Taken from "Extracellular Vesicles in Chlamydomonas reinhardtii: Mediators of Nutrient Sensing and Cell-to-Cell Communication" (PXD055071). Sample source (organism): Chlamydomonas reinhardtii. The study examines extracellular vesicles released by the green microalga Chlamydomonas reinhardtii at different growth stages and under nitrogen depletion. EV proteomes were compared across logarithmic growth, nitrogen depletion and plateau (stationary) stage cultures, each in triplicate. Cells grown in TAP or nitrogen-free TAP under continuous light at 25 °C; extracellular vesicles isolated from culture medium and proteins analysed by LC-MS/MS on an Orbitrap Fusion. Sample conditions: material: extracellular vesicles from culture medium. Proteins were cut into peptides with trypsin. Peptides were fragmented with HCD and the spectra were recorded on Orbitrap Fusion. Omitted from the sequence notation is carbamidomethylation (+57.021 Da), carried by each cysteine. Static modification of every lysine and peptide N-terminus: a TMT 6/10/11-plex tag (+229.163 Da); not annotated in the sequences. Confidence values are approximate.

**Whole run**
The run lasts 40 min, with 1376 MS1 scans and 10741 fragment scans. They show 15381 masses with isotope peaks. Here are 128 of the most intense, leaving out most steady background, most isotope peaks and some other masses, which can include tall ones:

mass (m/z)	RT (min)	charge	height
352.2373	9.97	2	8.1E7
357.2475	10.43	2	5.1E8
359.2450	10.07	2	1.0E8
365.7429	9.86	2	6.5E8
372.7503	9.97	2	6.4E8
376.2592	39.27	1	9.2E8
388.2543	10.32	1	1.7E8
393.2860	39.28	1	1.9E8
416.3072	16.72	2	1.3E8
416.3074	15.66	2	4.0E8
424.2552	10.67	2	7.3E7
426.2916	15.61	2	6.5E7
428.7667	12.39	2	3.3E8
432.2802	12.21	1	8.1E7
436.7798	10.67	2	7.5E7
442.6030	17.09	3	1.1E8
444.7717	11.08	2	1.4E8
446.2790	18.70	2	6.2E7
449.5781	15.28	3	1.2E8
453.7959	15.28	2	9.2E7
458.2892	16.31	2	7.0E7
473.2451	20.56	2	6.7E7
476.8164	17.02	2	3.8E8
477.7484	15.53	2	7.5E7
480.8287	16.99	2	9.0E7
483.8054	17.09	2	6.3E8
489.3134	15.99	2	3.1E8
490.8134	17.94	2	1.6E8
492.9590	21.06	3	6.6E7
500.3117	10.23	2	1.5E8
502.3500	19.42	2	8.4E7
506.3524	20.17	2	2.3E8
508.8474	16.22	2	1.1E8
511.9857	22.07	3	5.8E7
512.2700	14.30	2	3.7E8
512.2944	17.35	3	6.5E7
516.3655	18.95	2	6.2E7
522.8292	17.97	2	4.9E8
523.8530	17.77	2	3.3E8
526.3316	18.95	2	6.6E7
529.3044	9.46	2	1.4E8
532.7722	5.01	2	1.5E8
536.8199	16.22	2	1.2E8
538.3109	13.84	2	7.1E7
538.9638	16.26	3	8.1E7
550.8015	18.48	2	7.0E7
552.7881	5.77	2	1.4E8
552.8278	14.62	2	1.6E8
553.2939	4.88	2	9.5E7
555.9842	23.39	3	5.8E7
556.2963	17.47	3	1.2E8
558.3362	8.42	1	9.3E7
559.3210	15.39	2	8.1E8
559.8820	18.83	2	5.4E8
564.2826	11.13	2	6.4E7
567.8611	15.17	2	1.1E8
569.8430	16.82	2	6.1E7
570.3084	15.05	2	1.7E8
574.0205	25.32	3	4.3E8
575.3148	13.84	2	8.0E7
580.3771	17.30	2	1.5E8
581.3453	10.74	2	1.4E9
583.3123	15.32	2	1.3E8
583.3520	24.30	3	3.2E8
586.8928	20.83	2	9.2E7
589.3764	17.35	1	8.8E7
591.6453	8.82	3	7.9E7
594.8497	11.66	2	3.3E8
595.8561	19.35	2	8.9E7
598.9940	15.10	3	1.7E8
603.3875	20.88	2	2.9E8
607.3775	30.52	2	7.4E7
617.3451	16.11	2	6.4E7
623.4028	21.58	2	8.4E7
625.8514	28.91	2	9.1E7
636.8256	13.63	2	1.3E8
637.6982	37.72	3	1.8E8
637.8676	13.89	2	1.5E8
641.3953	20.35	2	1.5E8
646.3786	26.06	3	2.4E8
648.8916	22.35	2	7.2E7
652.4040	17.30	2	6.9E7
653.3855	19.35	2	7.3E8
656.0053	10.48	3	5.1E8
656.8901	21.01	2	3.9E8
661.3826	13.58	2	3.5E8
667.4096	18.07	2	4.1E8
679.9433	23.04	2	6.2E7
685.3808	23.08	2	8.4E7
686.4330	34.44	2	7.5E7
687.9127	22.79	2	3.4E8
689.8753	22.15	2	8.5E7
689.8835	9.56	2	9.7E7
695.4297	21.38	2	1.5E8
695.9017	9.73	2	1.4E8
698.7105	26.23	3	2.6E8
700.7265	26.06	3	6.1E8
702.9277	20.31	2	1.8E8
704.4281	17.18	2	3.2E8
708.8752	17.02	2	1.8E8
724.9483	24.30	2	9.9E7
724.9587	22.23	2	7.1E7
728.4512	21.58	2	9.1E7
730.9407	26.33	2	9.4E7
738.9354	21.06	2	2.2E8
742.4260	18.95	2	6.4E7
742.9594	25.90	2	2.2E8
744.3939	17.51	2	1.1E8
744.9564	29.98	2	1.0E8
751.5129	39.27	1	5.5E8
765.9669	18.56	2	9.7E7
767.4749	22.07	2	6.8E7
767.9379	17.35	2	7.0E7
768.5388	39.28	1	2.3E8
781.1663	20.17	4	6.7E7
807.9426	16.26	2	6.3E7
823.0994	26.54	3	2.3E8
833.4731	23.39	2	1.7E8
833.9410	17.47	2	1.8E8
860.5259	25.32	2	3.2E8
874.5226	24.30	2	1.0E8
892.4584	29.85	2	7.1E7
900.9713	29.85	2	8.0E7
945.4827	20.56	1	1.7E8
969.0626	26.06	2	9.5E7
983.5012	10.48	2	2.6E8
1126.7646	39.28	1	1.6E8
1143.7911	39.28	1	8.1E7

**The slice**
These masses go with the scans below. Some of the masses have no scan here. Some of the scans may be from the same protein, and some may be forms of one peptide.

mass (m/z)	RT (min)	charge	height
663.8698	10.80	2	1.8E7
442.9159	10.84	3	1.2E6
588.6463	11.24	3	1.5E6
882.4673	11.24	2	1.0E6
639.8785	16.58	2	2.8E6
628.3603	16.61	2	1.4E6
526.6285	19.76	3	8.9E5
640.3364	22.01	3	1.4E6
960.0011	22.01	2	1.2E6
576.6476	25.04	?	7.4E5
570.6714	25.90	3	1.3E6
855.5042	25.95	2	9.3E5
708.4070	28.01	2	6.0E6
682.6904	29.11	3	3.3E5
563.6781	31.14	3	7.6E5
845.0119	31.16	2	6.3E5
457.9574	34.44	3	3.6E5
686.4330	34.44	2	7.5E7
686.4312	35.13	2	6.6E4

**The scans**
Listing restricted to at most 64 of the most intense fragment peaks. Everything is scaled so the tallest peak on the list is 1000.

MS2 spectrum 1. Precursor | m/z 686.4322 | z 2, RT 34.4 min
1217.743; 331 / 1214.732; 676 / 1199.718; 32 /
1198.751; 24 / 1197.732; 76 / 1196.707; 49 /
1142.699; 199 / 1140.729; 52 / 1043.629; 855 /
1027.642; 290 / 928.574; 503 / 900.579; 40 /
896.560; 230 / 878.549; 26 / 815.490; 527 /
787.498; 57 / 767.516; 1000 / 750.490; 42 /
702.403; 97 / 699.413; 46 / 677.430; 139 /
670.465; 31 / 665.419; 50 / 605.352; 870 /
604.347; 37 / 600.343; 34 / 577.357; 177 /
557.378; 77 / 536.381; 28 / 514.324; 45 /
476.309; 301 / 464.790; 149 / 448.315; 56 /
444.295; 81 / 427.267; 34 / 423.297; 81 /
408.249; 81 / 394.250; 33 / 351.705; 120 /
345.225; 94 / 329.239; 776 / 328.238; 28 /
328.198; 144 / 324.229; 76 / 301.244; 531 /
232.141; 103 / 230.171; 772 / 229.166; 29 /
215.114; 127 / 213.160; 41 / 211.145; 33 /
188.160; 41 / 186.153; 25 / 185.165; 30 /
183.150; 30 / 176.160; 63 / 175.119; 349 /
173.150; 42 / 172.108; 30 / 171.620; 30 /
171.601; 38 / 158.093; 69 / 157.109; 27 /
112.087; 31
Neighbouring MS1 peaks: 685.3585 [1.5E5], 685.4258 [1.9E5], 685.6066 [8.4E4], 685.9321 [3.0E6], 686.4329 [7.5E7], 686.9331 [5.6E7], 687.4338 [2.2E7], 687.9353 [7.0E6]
Proposed peptides: {"VFEPILVIGR": "99%"}
Assignments: 112.087 is R-NH3 immonium, 157.109 is y1-H2O, 158.093 is y1-NH3, 175.119 is y1, 183.150 is int(PI-CO), 185.165 is int(LV-CO), 211.145 is int(PI), 213.160 is int(LV), 215.114 is y2-NH3, 230.171 is whole tag, 232.141 is y2, 301.244 is a1, 324.229 is int(PIL), 328.198 is y3-NH3, 329.239 is b1, 345.225 is y3, 423.297 is int(PILV), 427.267 is y4-NH3, 444.295 is y4, 448.315 is a2, 476.309 is b2, 536.381 is int(PILVI), 557.378 is y5, 577.357 is a3, 605.352 is b3, 670.465 is y6, 677.430 is parent-H2O 2+, 702.403 is b4, 750.490 is y7-NH3, 767.516 is y7, 787.498 is a5, 815.490 is b5, 878.549 is y8-H2O, 896.560 is y8, 900.579 is a6, 928.574 is b6, 1027.642 is b7, 1043.629 is y9, 1140.729 is b8

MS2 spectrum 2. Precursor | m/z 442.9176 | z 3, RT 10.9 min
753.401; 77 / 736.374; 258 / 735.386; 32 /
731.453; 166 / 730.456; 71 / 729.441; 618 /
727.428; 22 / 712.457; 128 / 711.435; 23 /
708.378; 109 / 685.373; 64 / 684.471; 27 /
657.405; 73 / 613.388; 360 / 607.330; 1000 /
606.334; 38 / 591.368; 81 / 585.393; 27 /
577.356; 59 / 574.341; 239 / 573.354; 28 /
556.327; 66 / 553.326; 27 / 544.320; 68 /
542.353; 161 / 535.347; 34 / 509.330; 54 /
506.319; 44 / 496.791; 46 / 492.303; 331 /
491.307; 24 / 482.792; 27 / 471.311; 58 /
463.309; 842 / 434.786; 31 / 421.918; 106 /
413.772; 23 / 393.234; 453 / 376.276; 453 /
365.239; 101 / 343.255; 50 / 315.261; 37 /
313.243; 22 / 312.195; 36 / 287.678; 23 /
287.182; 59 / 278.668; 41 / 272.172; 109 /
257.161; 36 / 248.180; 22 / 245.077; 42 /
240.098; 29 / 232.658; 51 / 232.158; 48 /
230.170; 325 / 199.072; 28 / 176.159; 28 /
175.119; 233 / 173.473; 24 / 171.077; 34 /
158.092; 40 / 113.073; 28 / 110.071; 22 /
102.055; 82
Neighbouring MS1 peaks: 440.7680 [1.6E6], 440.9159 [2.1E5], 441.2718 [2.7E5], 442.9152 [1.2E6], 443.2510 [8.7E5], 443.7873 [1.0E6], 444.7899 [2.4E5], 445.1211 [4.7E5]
Proposed peptides: {"YVDEQSK": "95%"}
Assignments: 102.055 is E immonium, 230.170 is whole tag, 232.158 is y2 2+, 245.077 is int(DE), 287.182 is y3-H2O 2+, 365.239 is a1, 376.276 is y1, 393.234 is b1, 463.309 is y2, 492.303 is b2, 573.354 is y3-H2O, 574.341 is y3-NH3, 591.368 is y3, 607.330 is b3, 708.378 is a4, 736.374 is b4

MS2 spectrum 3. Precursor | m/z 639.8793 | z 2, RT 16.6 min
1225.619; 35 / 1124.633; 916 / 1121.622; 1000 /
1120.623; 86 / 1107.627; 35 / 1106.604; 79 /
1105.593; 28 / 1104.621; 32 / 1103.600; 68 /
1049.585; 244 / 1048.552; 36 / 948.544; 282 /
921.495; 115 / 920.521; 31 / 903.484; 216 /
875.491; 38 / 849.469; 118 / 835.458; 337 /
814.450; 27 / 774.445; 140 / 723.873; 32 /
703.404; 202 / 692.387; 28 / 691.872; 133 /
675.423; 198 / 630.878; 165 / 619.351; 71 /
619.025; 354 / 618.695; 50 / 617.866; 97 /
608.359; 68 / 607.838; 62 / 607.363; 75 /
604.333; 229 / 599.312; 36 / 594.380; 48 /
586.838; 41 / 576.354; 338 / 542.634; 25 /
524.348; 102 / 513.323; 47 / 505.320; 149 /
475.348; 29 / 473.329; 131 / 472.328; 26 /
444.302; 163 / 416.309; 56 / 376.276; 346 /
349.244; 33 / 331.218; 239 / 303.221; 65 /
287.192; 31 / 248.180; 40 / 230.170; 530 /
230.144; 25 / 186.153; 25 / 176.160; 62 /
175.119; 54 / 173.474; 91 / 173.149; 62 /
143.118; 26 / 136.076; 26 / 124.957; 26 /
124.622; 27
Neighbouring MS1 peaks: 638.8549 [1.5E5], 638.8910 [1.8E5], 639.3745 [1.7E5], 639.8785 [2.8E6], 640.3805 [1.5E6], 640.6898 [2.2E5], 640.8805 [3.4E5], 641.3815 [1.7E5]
Proposed peptides: {"TLCVAEK": "99%"}
Assignments: 230.170 is whole tag, 303.221 is a1, 331.218 is b1, 376.276 is y1, 416.309 is a2, 444.302 is b2, 505.320 is y2, 576.354 is y3, 604.333 is b3, 630.878 is parent-H2O 2+, 675.423 is y4, 703.404 is b4, 774.445 is b5, 835.458 is y5, 875.491 is a6, 903.484 is b6, 948.544 is y6

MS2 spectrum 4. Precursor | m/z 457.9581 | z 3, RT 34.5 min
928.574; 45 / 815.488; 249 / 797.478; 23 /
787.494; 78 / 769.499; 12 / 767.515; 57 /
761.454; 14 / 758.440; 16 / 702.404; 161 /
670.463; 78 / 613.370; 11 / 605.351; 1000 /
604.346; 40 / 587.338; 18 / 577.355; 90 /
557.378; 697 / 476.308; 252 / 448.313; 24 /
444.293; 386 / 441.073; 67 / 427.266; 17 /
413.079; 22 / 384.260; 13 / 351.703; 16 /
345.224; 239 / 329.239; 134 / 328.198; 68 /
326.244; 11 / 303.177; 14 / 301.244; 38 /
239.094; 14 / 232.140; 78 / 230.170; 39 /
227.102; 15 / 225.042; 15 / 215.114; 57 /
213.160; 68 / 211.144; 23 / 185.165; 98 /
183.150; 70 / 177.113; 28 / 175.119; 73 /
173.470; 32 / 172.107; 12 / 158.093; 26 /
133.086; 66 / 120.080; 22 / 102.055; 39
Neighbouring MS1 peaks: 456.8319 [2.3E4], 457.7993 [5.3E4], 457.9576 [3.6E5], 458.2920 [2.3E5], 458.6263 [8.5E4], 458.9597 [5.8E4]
Same neutral mass as scan 1, at another charge and at about the same time. The peaks in common include that scan's b6, y1, y2, y3, y4, y5, y6 and y7.
Proposed peptides: {"VFEPILVIGR": "99%"}
Assignments: 102.055 is E immonium, 120.080 is F immonium, 158.093 is y1-NH3, 175.119 is y1, 183.150 is int(PI-CO), 185.165 is int(LV-CO), 211.144 is int(PI), 213.160 is int(LV), 215.114 is y2-NH3, 227.102 is int(EP), 230.170 is whole tag, 232.140 is y2, 301.244 is a1, 326.244 is int(ILV), 328.198 is y3-NH3, 329.239 is b1, 345.224 is y3, 384.260 is y7 2+, 427.266 is y4-NH3, 444.293 is y4, 448.313 is a2, 476.308 is b2, 557.378 is y5, 577.355 is a3, 587.338 is b3-H2O, 605.351 is b3, 670.463 is y6, 702.404 is b4, 767.515 is y7, 787.494 is a5, 797.478 is b5-H2O, 815.488 is b5, 928.574 is b6

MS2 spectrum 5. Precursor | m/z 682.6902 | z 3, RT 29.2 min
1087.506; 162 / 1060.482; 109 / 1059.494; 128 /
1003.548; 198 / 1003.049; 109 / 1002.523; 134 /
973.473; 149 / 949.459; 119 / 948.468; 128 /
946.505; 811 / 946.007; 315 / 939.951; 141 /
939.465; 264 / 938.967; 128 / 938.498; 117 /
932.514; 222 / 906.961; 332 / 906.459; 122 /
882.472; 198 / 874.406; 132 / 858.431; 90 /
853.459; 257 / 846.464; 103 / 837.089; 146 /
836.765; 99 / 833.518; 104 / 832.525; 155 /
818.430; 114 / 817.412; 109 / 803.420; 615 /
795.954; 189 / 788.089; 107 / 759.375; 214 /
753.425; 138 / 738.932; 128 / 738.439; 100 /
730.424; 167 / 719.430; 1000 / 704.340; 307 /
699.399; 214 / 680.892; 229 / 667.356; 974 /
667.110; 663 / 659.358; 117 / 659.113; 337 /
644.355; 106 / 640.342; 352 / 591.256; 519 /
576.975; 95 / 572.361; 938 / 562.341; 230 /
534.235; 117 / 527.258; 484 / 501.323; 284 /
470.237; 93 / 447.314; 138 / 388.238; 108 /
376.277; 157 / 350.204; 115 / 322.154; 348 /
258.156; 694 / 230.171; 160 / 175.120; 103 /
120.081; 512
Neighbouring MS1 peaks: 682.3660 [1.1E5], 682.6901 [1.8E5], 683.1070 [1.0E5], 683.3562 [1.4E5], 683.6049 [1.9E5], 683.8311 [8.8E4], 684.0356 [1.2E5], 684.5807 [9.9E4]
Proposed peptides: {"GDLEDVDNLFHDAK": "90%"}
Assignments: 120.081 is F immonium, 230.171 is whole tag, 350.204 is y4 2+, 376.277 is y1, 447.314 is y2, 562.341 is y3, 644.355 is b4, 699.399 is y4, 759.375 is b5, 846.464 is y5, 973.473 is b7, 1087.506 is b8

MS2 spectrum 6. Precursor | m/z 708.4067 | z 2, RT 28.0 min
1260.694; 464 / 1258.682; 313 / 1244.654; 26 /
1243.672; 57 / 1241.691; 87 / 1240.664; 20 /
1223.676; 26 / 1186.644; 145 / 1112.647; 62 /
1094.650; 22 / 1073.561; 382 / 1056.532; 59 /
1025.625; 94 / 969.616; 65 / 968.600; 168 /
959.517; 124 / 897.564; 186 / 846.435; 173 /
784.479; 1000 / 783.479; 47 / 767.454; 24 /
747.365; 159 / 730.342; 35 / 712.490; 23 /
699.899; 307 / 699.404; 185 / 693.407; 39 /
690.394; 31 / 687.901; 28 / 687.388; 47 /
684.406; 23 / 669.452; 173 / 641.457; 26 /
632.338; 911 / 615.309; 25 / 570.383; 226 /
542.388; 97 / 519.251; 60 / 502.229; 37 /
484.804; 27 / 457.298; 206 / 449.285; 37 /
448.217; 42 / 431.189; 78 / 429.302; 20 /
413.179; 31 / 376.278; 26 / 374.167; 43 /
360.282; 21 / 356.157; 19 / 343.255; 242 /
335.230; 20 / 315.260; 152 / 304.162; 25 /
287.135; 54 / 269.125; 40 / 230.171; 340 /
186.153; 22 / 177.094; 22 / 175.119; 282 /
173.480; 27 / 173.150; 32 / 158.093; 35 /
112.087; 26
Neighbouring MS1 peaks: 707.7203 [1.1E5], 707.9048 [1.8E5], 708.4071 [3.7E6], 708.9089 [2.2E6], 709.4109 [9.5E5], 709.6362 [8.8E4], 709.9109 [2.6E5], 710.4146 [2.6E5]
Proposed peptides: {"LNLVDLAGSER": "99%"}
Assignments: 112.087 is R-NH3 immonium, 158.093 is y1-NH3, 175.119 is y1, 230.171 is whole tag, 287.135 is y2-NH3, 304.162 is y2, 315.260 is a1, 343.255 is b1, 374.167 is y3-NH3, 429.302 is a2, 431.189 is y4-NH3, 448.217 is y4, 457.298 is b2, 502.229 is y5-NH3, 519.251 is y5, 542.388 is a3, 570.383 is b3, 615.309 is y6-NH3, 632.338 is y6, 641.457 is a4, 669.452 is b4, 699.404 is parent-H2O 2+, 699.899 is parent-NH3 2+, 730.342 is y7-NH3, 747.365 is y7, 767.454 is b5-NH3, 784.479 is b5, 846.435 is y8, 897.564 is b6, 959.517 is y9, 968.600 is b7, 1025.625 is b8, 1056.532 is y10-NH3, 1073.561 is y10, 1094.650 is b9-H2O, 1112.647 is b9, 1223.676 is b10-H2O, 1241.691 is b10

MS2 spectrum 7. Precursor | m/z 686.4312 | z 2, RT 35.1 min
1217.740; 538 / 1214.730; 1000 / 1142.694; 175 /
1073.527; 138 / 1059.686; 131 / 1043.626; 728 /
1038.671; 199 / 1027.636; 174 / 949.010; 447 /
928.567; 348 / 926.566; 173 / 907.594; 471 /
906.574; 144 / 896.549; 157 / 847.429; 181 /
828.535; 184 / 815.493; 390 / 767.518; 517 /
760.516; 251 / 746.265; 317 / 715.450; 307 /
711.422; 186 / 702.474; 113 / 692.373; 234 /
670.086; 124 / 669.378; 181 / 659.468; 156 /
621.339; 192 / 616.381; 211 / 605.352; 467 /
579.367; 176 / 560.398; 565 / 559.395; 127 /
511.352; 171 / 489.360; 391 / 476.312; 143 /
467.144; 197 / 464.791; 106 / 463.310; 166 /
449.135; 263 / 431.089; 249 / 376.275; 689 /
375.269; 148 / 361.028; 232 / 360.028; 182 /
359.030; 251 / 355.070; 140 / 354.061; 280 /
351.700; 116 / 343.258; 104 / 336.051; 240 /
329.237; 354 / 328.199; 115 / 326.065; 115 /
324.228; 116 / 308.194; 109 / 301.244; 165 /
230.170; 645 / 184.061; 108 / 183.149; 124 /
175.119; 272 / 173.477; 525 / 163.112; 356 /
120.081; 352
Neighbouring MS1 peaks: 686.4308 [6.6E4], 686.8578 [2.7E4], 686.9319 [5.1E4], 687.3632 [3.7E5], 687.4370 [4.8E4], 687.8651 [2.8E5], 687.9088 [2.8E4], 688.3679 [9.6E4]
Same precursor as scan 1. Shared peaks include that scan's b3, b5, b6, b7, y1, y7, y8 and y9.
Proposed peptides: {"VFEPILVIGR": "99%"}
Assignments: 120.081 is F immonium, 175.119 is y1, 230.170 is whole tag, 301.244 is a1, 324.228 is int(PIL), 328.199 is y3-NH3, 329.237 is b1, 476.312 is b2, 605.352 is b3, 767.518 is y7, 815.493 is b5, 896.549 is y8, 928.567 is b6, 1027.636 is b7, 1043.626 is y9

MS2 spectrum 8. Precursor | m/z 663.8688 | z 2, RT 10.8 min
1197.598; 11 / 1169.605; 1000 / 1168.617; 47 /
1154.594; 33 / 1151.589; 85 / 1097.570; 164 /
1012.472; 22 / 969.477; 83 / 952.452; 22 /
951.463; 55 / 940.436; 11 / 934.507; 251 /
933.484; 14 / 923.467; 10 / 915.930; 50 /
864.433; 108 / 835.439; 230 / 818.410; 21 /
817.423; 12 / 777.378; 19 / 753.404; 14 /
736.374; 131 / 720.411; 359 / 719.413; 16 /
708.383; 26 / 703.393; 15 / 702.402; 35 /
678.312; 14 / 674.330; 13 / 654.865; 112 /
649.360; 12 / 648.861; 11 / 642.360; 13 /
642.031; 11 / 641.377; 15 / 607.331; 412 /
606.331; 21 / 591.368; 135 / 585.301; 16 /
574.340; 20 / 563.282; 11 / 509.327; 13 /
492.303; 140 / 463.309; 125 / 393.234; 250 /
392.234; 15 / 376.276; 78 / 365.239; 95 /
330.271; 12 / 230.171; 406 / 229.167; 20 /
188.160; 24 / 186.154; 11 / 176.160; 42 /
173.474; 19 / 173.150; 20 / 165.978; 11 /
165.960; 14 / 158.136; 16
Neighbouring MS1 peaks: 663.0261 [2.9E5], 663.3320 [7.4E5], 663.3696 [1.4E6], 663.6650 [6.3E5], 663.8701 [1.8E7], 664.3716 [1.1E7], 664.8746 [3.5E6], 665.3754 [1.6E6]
Same neutral mass as scan 2, at another charge and at about the same time. Shared peaks include that scan's b1, b2, b3, b4, y1, y2 and y3.
Proposed peptides: {"YVDEQSK": "99%"}
Assignments: 230.171 is whole tag, 365.239 is a1, 376.276 is y1, 393.234 is b1, 463.309 is y2, 492.303 is b2, 574.340 is y3-NH3, 591.368 is y3, 607.331 is b3, 654.865 is parent-H2O 2+, 702.402 is y4-H2O, 708.383 is a4, 720.411 is y4, 736.374 is b4, 817.423 is y5-H2O, 818.410 is y5-NH3, 835.439 is y5, 864.433 is b5, 923.467 is a6, 934.507 is y6, 951.463 is b6

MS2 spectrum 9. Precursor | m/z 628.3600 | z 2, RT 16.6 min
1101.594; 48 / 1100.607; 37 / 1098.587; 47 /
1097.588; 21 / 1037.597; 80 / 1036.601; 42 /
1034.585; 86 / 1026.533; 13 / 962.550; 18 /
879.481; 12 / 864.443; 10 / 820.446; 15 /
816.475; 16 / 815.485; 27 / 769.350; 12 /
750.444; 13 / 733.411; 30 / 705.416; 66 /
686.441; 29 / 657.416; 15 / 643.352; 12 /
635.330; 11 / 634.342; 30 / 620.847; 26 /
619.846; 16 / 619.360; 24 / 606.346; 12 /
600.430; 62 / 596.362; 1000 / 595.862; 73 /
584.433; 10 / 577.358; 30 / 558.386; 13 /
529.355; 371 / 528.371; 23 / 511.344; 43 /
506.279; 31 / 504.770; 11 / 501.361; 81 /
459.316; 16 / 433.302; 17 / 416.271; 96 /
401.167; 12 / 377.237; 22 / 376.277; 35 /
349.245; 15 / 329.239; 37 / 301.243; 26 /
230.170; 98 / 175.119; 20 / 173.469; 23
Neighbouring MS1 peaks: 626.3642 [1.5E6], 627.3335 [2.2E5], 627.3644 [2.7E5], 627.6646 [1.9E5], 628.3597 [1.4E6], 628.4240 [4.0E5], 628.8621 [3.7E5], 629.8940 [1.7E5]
Proposed peptides: {"FEGAVM[+15.9949]K": "75%"}
Assignments: 230.170 is whole tag, 349.245 is a1, 376.277 is y1, 377.237 is b1, 459.316 is y2-CH4SO, 506.279 is b2, 558.386 is y3-CH4SO, 596.362 is parent-CH4SO 2+, 606.346 is a4, 619.360 is parent-H2O 2+, 619.846 is parent-NH3 2+, 634.342 is b4, 686.441 is y5-CH4SO, 705.416 is a5, 733.411 is b5, 750.444 is y5, 815.485 is y6-CH4SO, 879.481 is y6

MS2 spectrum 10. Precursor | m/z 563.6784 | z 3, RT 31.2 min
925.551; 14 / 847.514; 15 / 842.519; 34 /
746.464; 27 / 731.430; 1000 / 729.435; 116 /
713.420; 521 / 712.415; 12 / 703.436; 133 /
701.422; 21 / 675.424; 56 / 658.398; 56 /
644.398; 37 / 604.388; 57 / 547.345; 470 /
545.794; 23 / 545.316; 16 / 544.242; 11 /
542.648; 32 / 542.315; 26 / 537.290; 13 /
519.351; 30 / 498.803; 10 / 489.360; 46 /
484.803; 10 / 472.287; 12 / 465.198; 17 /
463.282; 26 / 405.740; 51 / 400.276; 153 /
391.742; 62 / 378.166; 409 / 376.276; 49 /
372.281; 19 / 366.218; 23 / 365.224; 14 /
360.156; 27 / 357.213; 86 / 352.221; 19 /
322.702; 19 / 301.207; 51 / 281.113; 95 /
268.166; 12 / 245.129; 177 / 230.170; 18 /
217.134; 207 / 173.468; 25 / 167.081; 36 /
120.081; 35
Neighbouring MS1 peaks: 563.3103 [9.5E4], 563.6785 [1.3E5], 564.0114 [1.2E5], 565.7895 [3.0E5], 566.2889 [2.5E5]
Proposed peptides: {"EVSLALTAADLK": "90%"}
Assignments: 230.170 is whole tag, 365.224 is y5-NH3 2+, 376.276 is y1, 472.287 is y7-NH3 2+, 489.360 is y2, 545.316 is b3, 604.388 is y3, 658.398 is b4, 675.424 is y4, 729.435 is b5, 746.464 is y5, 842.519 is b6, 847.514 is y6, 925.551 is b7-H2O

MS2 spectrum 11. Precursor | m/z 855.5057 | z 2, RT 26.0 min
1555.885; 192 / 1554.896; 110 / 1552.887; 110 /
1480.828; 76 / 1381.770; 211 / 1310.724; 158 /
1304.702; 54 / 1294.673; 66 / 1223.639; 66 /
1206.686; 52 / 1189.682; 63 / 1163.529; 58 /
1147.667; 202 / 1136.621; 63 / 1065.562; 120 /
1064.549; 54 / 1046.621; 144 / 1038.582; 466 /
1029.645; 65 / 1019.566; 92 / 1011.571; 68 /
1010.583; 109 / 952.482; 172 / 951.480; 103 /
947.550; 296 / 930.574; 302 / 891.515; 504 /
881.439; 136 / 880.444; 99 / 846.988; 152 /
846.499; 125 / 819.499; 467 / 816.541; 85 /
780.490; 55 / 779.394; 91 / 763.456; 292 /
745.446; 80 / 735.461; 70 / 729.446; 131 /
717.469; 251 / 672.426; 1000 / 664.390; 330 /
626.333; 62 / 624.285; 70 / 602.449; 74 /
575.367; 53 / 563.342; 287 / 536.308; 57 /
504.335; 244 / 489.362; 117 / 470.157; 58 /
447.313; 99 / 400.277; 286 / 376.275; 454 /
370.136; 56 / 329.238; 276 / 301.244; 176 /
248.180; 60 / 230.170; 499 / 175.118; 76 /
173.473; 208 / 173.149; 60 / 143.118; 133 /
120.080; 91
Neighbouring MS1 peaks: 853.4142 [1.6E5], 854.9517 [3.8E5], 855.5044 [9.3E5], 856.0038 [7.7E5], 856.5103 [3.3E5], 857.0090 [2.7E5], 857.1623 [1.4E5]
Proposed peptides: {"VAYTVQFPAGAK": "99%"}
Assignments: 120.080 is F immonium, 230.170 is whole tag, 301.244 is a1, 329.238 is b1, 376.275 is y1, 400.277 is b2, 447.313 is y2, 504.335 is y3, 563.342 is b3, 575.367 is y4, 664.390 is b4, 672.426 is y5, 735.461 is a5, 745.446 is b5-H2O, 763.456 is b5, 819.499 is y6, 846.499 is parent-H2O 2+, 846.988 is parent-NH3 2+, 891.515 is b6, 947.550 is y7, 1010.583 is a7, 1038.582 is b7, 1046.621 is y8, 1147.667 is y9, 1206.686 is b9, 1310.724 is y10, 1381.770 is y11

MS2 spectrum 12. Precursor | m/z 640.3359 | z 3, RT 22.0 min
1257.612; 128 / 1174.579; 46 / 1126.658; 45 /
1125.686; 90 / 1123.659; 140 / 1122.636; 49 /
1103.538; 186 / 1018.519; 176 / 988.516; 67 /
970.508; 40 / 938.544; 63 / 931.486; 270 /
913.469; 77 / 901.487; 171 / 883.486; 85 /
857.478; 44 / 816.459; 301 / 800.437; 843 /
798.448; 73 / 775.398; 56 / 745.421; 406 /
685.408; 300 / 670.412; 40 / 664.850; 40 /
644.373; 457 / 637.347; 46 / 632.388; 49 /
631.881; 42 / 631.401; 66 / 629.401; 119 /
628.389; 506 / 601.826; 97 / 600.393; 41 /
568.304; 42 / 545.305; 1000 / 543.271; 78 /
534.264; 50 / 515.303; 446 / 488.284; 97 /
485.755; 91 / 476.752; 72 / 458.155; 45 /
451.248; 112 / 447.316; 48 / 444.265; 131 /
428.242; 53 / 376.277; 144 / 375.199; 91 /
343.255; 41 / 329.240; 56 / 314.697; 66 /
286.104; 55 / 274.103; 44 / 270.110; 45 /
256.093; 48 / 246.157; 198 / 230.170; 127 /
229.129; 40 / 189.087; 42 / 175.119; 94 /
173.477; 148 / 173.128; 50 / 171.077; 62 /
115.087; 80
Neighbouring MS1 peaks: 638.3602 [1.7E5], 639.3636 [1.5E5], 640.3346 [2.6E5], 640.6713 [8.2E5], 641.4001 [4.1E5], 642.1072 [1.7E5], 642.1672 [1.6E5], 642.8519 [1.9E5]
Proposed peptides: {"VDALGDTSDATVGIEAR": "99%"}
Assignments: 171.077 is int(TS-H2O), 175.119 is y1, 189.087 is int(TS), 229.129 is y2-NH3, 230.170 is whole tag, 246.157 is y2, 256.093 is int(GDT-H2O), 274.103 is int(GDT), 329.240 is b1, 375.199 is y3, 444.265 is b2, 488.284 is y4, 515.303 is b3, 545.305 is y5, 600.393 is a4, 628.389 is b4, 644.373 is y6, 685.408 is b5, 745.421 is y7, 798.448 is y8-H2O, 800.437 is b6, 816.459 is y8, 901.487 is b7, 913.469 is y9-H2O, 931.486 is y9, 970.508 is b8-H2O, 988.516 is b8, 1018.519 is y10, 1103.538 is b9, 1174.579 is b10, 1257.612 is b11-H2O

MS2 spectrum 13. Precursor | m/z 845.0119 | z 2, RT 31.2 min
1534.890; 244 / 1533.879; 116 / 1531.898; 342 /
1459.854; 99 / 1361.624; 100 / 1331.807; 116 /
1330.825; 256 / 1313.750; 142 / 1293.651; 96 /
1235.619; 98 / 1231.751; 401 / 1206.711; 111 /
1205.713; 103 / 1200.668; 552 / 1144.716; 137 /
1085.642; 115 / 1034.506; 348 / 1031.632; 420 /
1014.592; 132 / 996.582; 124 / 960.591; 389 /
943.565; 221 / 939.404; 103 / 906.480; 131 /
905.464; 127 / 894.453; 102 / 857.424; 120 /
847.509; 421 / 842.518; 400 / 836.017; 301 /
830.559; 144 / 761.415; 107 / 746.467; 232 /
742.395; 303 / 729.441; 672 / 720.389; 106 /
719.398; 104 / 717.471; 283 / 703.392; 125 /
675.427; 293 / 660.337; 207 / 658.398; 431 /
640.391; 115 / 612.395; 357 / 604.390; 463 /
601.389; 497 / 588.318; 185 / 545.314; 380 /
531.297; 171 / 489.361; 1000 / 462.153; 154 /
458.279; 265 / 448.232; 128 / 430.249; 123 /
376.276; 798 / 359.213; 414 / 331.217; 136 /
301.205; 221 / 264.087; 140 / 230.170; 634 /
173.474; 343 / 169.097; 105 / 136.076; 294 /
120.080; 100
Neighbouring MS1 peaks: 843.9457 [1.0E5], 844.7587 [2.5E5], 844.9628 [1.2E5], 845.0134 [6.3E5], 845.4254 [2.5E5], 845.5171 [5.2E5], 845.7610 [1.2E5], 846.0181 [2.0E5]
Same neutral mass as scan 10, in a different charge state and at about the same time. The peaks in common include that scan's b5, b6, y1, y2, y3, y4, y5 and y6.
Proposed peptides: {"EVSLALTAADLK": "99%"}
Assignments: 230.170 is whole tag, 331.217 is a1, 359.213 is b1, 376.276 is y1, 458.279 is b2, 489.361 is y2, 545.314 is b3, 604.390 is y3, 640.391 is b4-H2O, 658.398 is b4, 675.427 is y4, 729.441 is b5, 746.467 is y5, 836.017 is parent-H2O 2+, 842.518 is b6, 847.509 is y6, 943.565 is b7, 960.591 is y7, 996.582 is b8-H2O, 1014.592 is b8, 1031.632 is y8, 1085.642 is b9, 1144.716 is y9, 1200.668 is b10, 1231.751 is y10, 1313.750 is b11, 1330.825 is y11

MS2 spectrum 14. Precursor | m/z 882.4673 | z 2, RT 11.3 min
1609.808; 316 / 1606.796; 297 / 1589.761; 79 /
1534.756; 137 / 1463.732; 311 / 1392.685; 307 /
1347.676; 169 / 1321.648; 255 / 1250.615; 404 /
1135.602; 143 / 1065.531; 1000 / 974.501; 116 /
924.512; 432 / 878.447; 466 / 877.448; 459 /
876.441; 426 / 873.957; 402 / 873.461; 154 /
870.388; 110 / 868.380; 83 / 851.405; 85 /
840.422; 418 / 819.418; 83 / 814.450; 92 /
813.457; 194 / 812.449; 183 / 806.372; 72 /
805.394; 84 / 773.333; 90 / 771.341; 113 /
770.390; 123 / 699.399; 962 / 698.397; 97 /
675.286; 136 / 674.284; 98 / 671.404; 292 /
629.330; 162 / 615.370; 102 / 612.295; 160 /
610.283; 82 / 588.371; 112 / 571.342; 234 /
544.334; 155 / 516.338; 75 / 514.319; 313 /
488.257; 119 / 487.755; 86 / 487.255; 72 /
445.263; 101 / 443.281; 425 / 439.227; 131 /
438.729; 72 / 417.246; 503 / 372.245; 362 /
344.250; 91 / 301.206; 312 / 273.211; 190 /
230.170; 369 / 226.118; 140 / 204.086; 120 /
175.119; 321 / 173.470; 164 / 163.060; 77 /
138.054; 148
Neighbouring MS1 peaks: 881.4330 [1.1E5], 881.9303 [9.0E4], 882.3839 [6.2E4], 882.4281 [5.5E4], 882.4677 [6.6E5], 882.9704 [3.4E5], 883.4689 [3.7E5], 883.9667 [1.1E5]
Proposed peptides: {"AAAAGQPQPNPDLER": "99%"}
Assignments: 175.119 is y1, 226.118 is int(QP), 230.170 is whole tag, 273.211 is a1, 301.206 is b1, 344.250 is a2, 372.245 is b2, 417.246 is y3, 443.281 is b3, 514.319 is b4, 571.342 is b5, 612.295 is y5-NH3, 629.330 is y5, 671.404 is a6, 699.399 is b6, 840.422 is y7, 873.461 is parent-H2O 2+, 873.957 is parent-NH3 2+, 924.512 is b8, 1065.531 is y9, 1135.602 is b10, 1250.615 is y11, 1321.648 is y12, 1347.676 is b12, 1392.685 is y13, 1463.732 is y14

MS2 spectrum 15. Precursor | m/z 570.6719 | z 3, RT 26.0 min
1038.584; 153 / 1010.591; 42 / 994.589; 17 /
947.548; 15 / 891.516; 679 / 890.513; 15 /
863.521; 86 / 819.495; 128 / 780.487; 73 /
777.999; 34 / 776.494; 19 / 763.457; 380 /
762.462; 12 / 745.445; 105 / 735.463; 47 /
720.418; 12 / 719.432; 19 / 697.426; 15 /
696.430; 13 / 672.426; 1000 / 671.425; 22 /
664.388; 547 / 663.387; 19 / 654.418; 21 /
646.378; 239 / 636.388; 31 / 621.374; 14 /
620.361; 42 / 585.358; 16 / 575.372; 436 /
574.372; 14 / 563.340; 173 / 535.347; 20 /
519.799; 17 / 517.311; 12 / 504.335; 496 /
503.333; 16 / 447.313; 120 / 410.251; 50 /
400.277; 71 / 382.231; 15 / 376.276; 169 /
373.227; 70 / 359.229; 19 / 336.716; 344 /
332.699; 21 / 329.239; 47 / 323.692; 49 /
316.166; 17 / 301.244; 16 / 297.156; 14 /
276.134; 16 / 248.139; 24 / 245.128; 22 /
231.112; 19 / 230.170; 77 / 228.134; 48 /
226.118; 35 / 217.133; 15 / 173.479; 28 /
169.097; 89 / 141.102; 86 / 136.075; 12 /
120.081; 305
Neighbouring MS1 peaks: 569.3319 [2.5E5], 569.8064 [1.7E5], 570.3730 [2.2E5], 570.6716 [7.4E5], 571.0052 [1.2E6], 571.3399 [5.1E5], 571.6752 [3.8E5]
Same neutral mass as scan 11, at another charge and at about the same time. Shared peaks include that scan's b7, y1, y2, y3, y4, y5, y6 and y7.
Proposed peptides: {"VAYTVQFPAGAK": "99%"}
Assignments: 120.081 is F immonium, 136.075 is Y immonium, 141.102 is int(PA-CO), 169.097 is int(PA), 217.133 is int(FP-CO), 226.118 is int(PAG), 228.134 is int(VQ), 230.170 is whole tag, 245.128 is int(FP), 248.139 is int(QF-CO), 276.134 is int(QF), 297.156 is int(PAGA), 301.244 is a1, 316.166 is int(FPA), 329.239 is b1, 336.716 is y5 2+, 376.276 is y1, 400.277 is b2, 410.251 is y6 2+, 447.313 is y2, 504.335 is y3, 535.347 is a3, 563.340 is b3, 575.372 is y4, 646.378 is b4-H2O, 664.388 is b4, 672.426 is y5, 735.463 is a5, 745.445 is b5-H2O, 763.457 is b5, 819.495 is y6, 863.521 is a6, 891.516 is b6, 947.548 is y7, 1010.591 is a7, 1038.584 is b7

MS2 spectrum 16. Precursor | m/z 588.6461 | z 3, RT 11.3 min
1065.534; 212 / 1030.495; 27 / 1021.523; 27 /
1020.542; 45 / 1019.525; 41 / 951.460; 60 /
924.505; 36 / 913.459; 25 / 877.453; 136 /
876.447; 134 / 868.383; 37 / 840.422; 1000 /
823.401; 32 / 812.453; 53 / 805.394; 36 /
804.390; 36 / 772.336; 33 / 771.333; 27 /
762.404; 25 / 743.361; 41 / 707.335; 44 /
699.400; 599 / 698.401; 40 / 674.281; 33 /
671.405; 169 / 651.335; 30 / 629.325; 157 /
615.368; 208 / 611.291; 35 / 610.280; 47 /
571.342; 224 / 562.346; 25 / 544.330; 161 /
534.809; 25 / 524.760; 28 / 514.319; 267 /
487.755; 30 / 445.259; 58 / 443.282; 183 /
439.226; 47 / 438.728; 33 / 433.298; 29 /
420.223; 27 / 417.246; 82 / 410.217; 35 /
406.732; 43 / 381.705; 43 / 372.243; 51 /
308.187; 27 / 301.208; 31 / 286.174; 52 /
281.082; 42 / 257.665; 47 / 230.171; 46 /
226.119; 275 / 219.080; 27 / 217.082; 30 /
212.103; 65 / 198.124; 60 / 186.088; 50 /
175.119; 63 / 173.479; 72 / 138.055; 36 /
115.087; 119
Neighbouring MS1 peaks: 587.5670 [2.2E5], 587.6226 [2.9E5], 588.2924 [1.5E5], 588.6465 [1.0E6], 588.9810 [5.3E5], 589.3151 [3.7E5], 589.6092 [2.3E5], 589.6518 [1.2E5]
Same neutral mass as scan 14, at another charge and at about the same time. Shared peaks include that scan's b5, b6, b8, y1, y3, y5, y7 and y9.
Proposed peptides: {"AAAAGQPQPNPDLER": "99%"}
Assignments: 175.119 is y1, 186.088 is int(GQ), 198.124 is int(QP-CO), 212.103 is int(PN), 226.119 is int(QP), 230.171 is whole tag, 301.208 is b1, 372.243 is b2, 417.246 is y3, 443.282 is b3, 514.319 is b4, 524.760 is y9-NH3 2+, 571.342 is b5, 629.325 is y5, 671.405 is a6, 699.400 is b6, 823.401 is y7-NH3, 840.422 is y7, 924.505 is b8, 951.460 is y8-NH3, 1065.534 is y9

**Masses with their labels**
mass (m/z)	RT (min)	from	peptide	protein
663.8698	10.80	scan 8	YVDEQSK	Small ribosomal subunit protein uS9c (A8HSU7)
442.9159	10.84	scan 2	YVDEQSK	Small ribosomal subunit protein uS9c (A8HSU7)
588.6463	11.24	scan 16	AAAAGQPQPNPDLER	Phospholipid-transporting ATPase (A0A2K3CT80)
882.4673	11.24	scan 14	AAAAGQPQPNPDLER	Phospholipid-transporting ATPase (A0A2K3CT80)
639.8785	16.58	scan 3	TLCVAEK	Phospholipid-transporting ATPase (A0A2K3CT80)
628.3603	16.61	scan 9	FEGAVM[+15.9949]K (uncertain)	Phospholipid-transporting ATPase (A0A2K3CT80), if the peptide is right
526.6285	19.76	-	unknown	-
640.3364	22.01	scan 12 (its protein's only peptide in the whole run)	VDALGDTSDATVGIEAR	Nop domain-containing protein (A0A2K3DAI9) (rests on one peptide)
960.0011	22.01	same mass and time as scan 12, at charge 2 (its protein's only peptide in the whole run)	VDALGDTSDATVGIEAR	Nop domain-containing protein (A0A2K3DAI9) (rests on one peptide)
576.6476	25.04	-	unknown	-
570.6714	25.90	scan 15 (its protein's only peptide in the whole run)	VAYTVQFPAGAK	SRCR domain-containing protein (A0A2K3DT68) (rests on one peptide)
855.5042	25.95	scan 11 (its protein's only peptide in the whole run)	VAYTVQFPAGAK	SRCR domain-containing protein (A0A2K3DT68) (rests on one peptide)
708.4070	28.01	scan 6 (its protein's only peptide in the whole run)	LNLVDLAGSER	FLA10 (or a close relative) (rests on one peptide)
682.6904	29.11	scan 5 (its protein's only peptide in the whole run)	GDLEDVDNLFHDAK	RuvB-like helicase (A8J4W8) (rests on one peptide)
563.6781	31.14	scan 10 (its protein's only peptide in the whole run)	EVSLALTAADLK	Uncharacterized protein (A8I1E4) (rests on one peptide)
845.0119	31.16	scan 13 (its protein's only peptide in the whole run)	EVSLALTAADLK	Uncharacterized protein (A8I1E4) (rests on one peptide)
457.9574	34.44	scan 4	VFEPILVIGR	Small ribosomal subunit protein uS9c (A8HSU7)
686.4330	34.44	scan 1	VFEPILVIGR	Small ribosomal subunit protein uS9c (A8HSU7)
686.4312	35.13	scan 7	VFEPILVIGR	Small ribosomal subunit protein uS9c (A8HSU7)

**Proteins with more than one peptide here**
- Scans 1, 2, 4, 7 and 8: 2 peptides of Small ribosomal subunit protein uS9c (CHLRE_13g573351v5, A8HSU7). These scans cover residues 47-56 and 95-101 of its 142 residues.
- Scans 3, 14 and 16: 2 peptides of Phospholipid-transporting ATPase (CHLRE_16g656500v5, A0A2K3CT80). These scans cover residues 559-573 and 703-709 of its 1243 residues. Scan 9 may belong here too.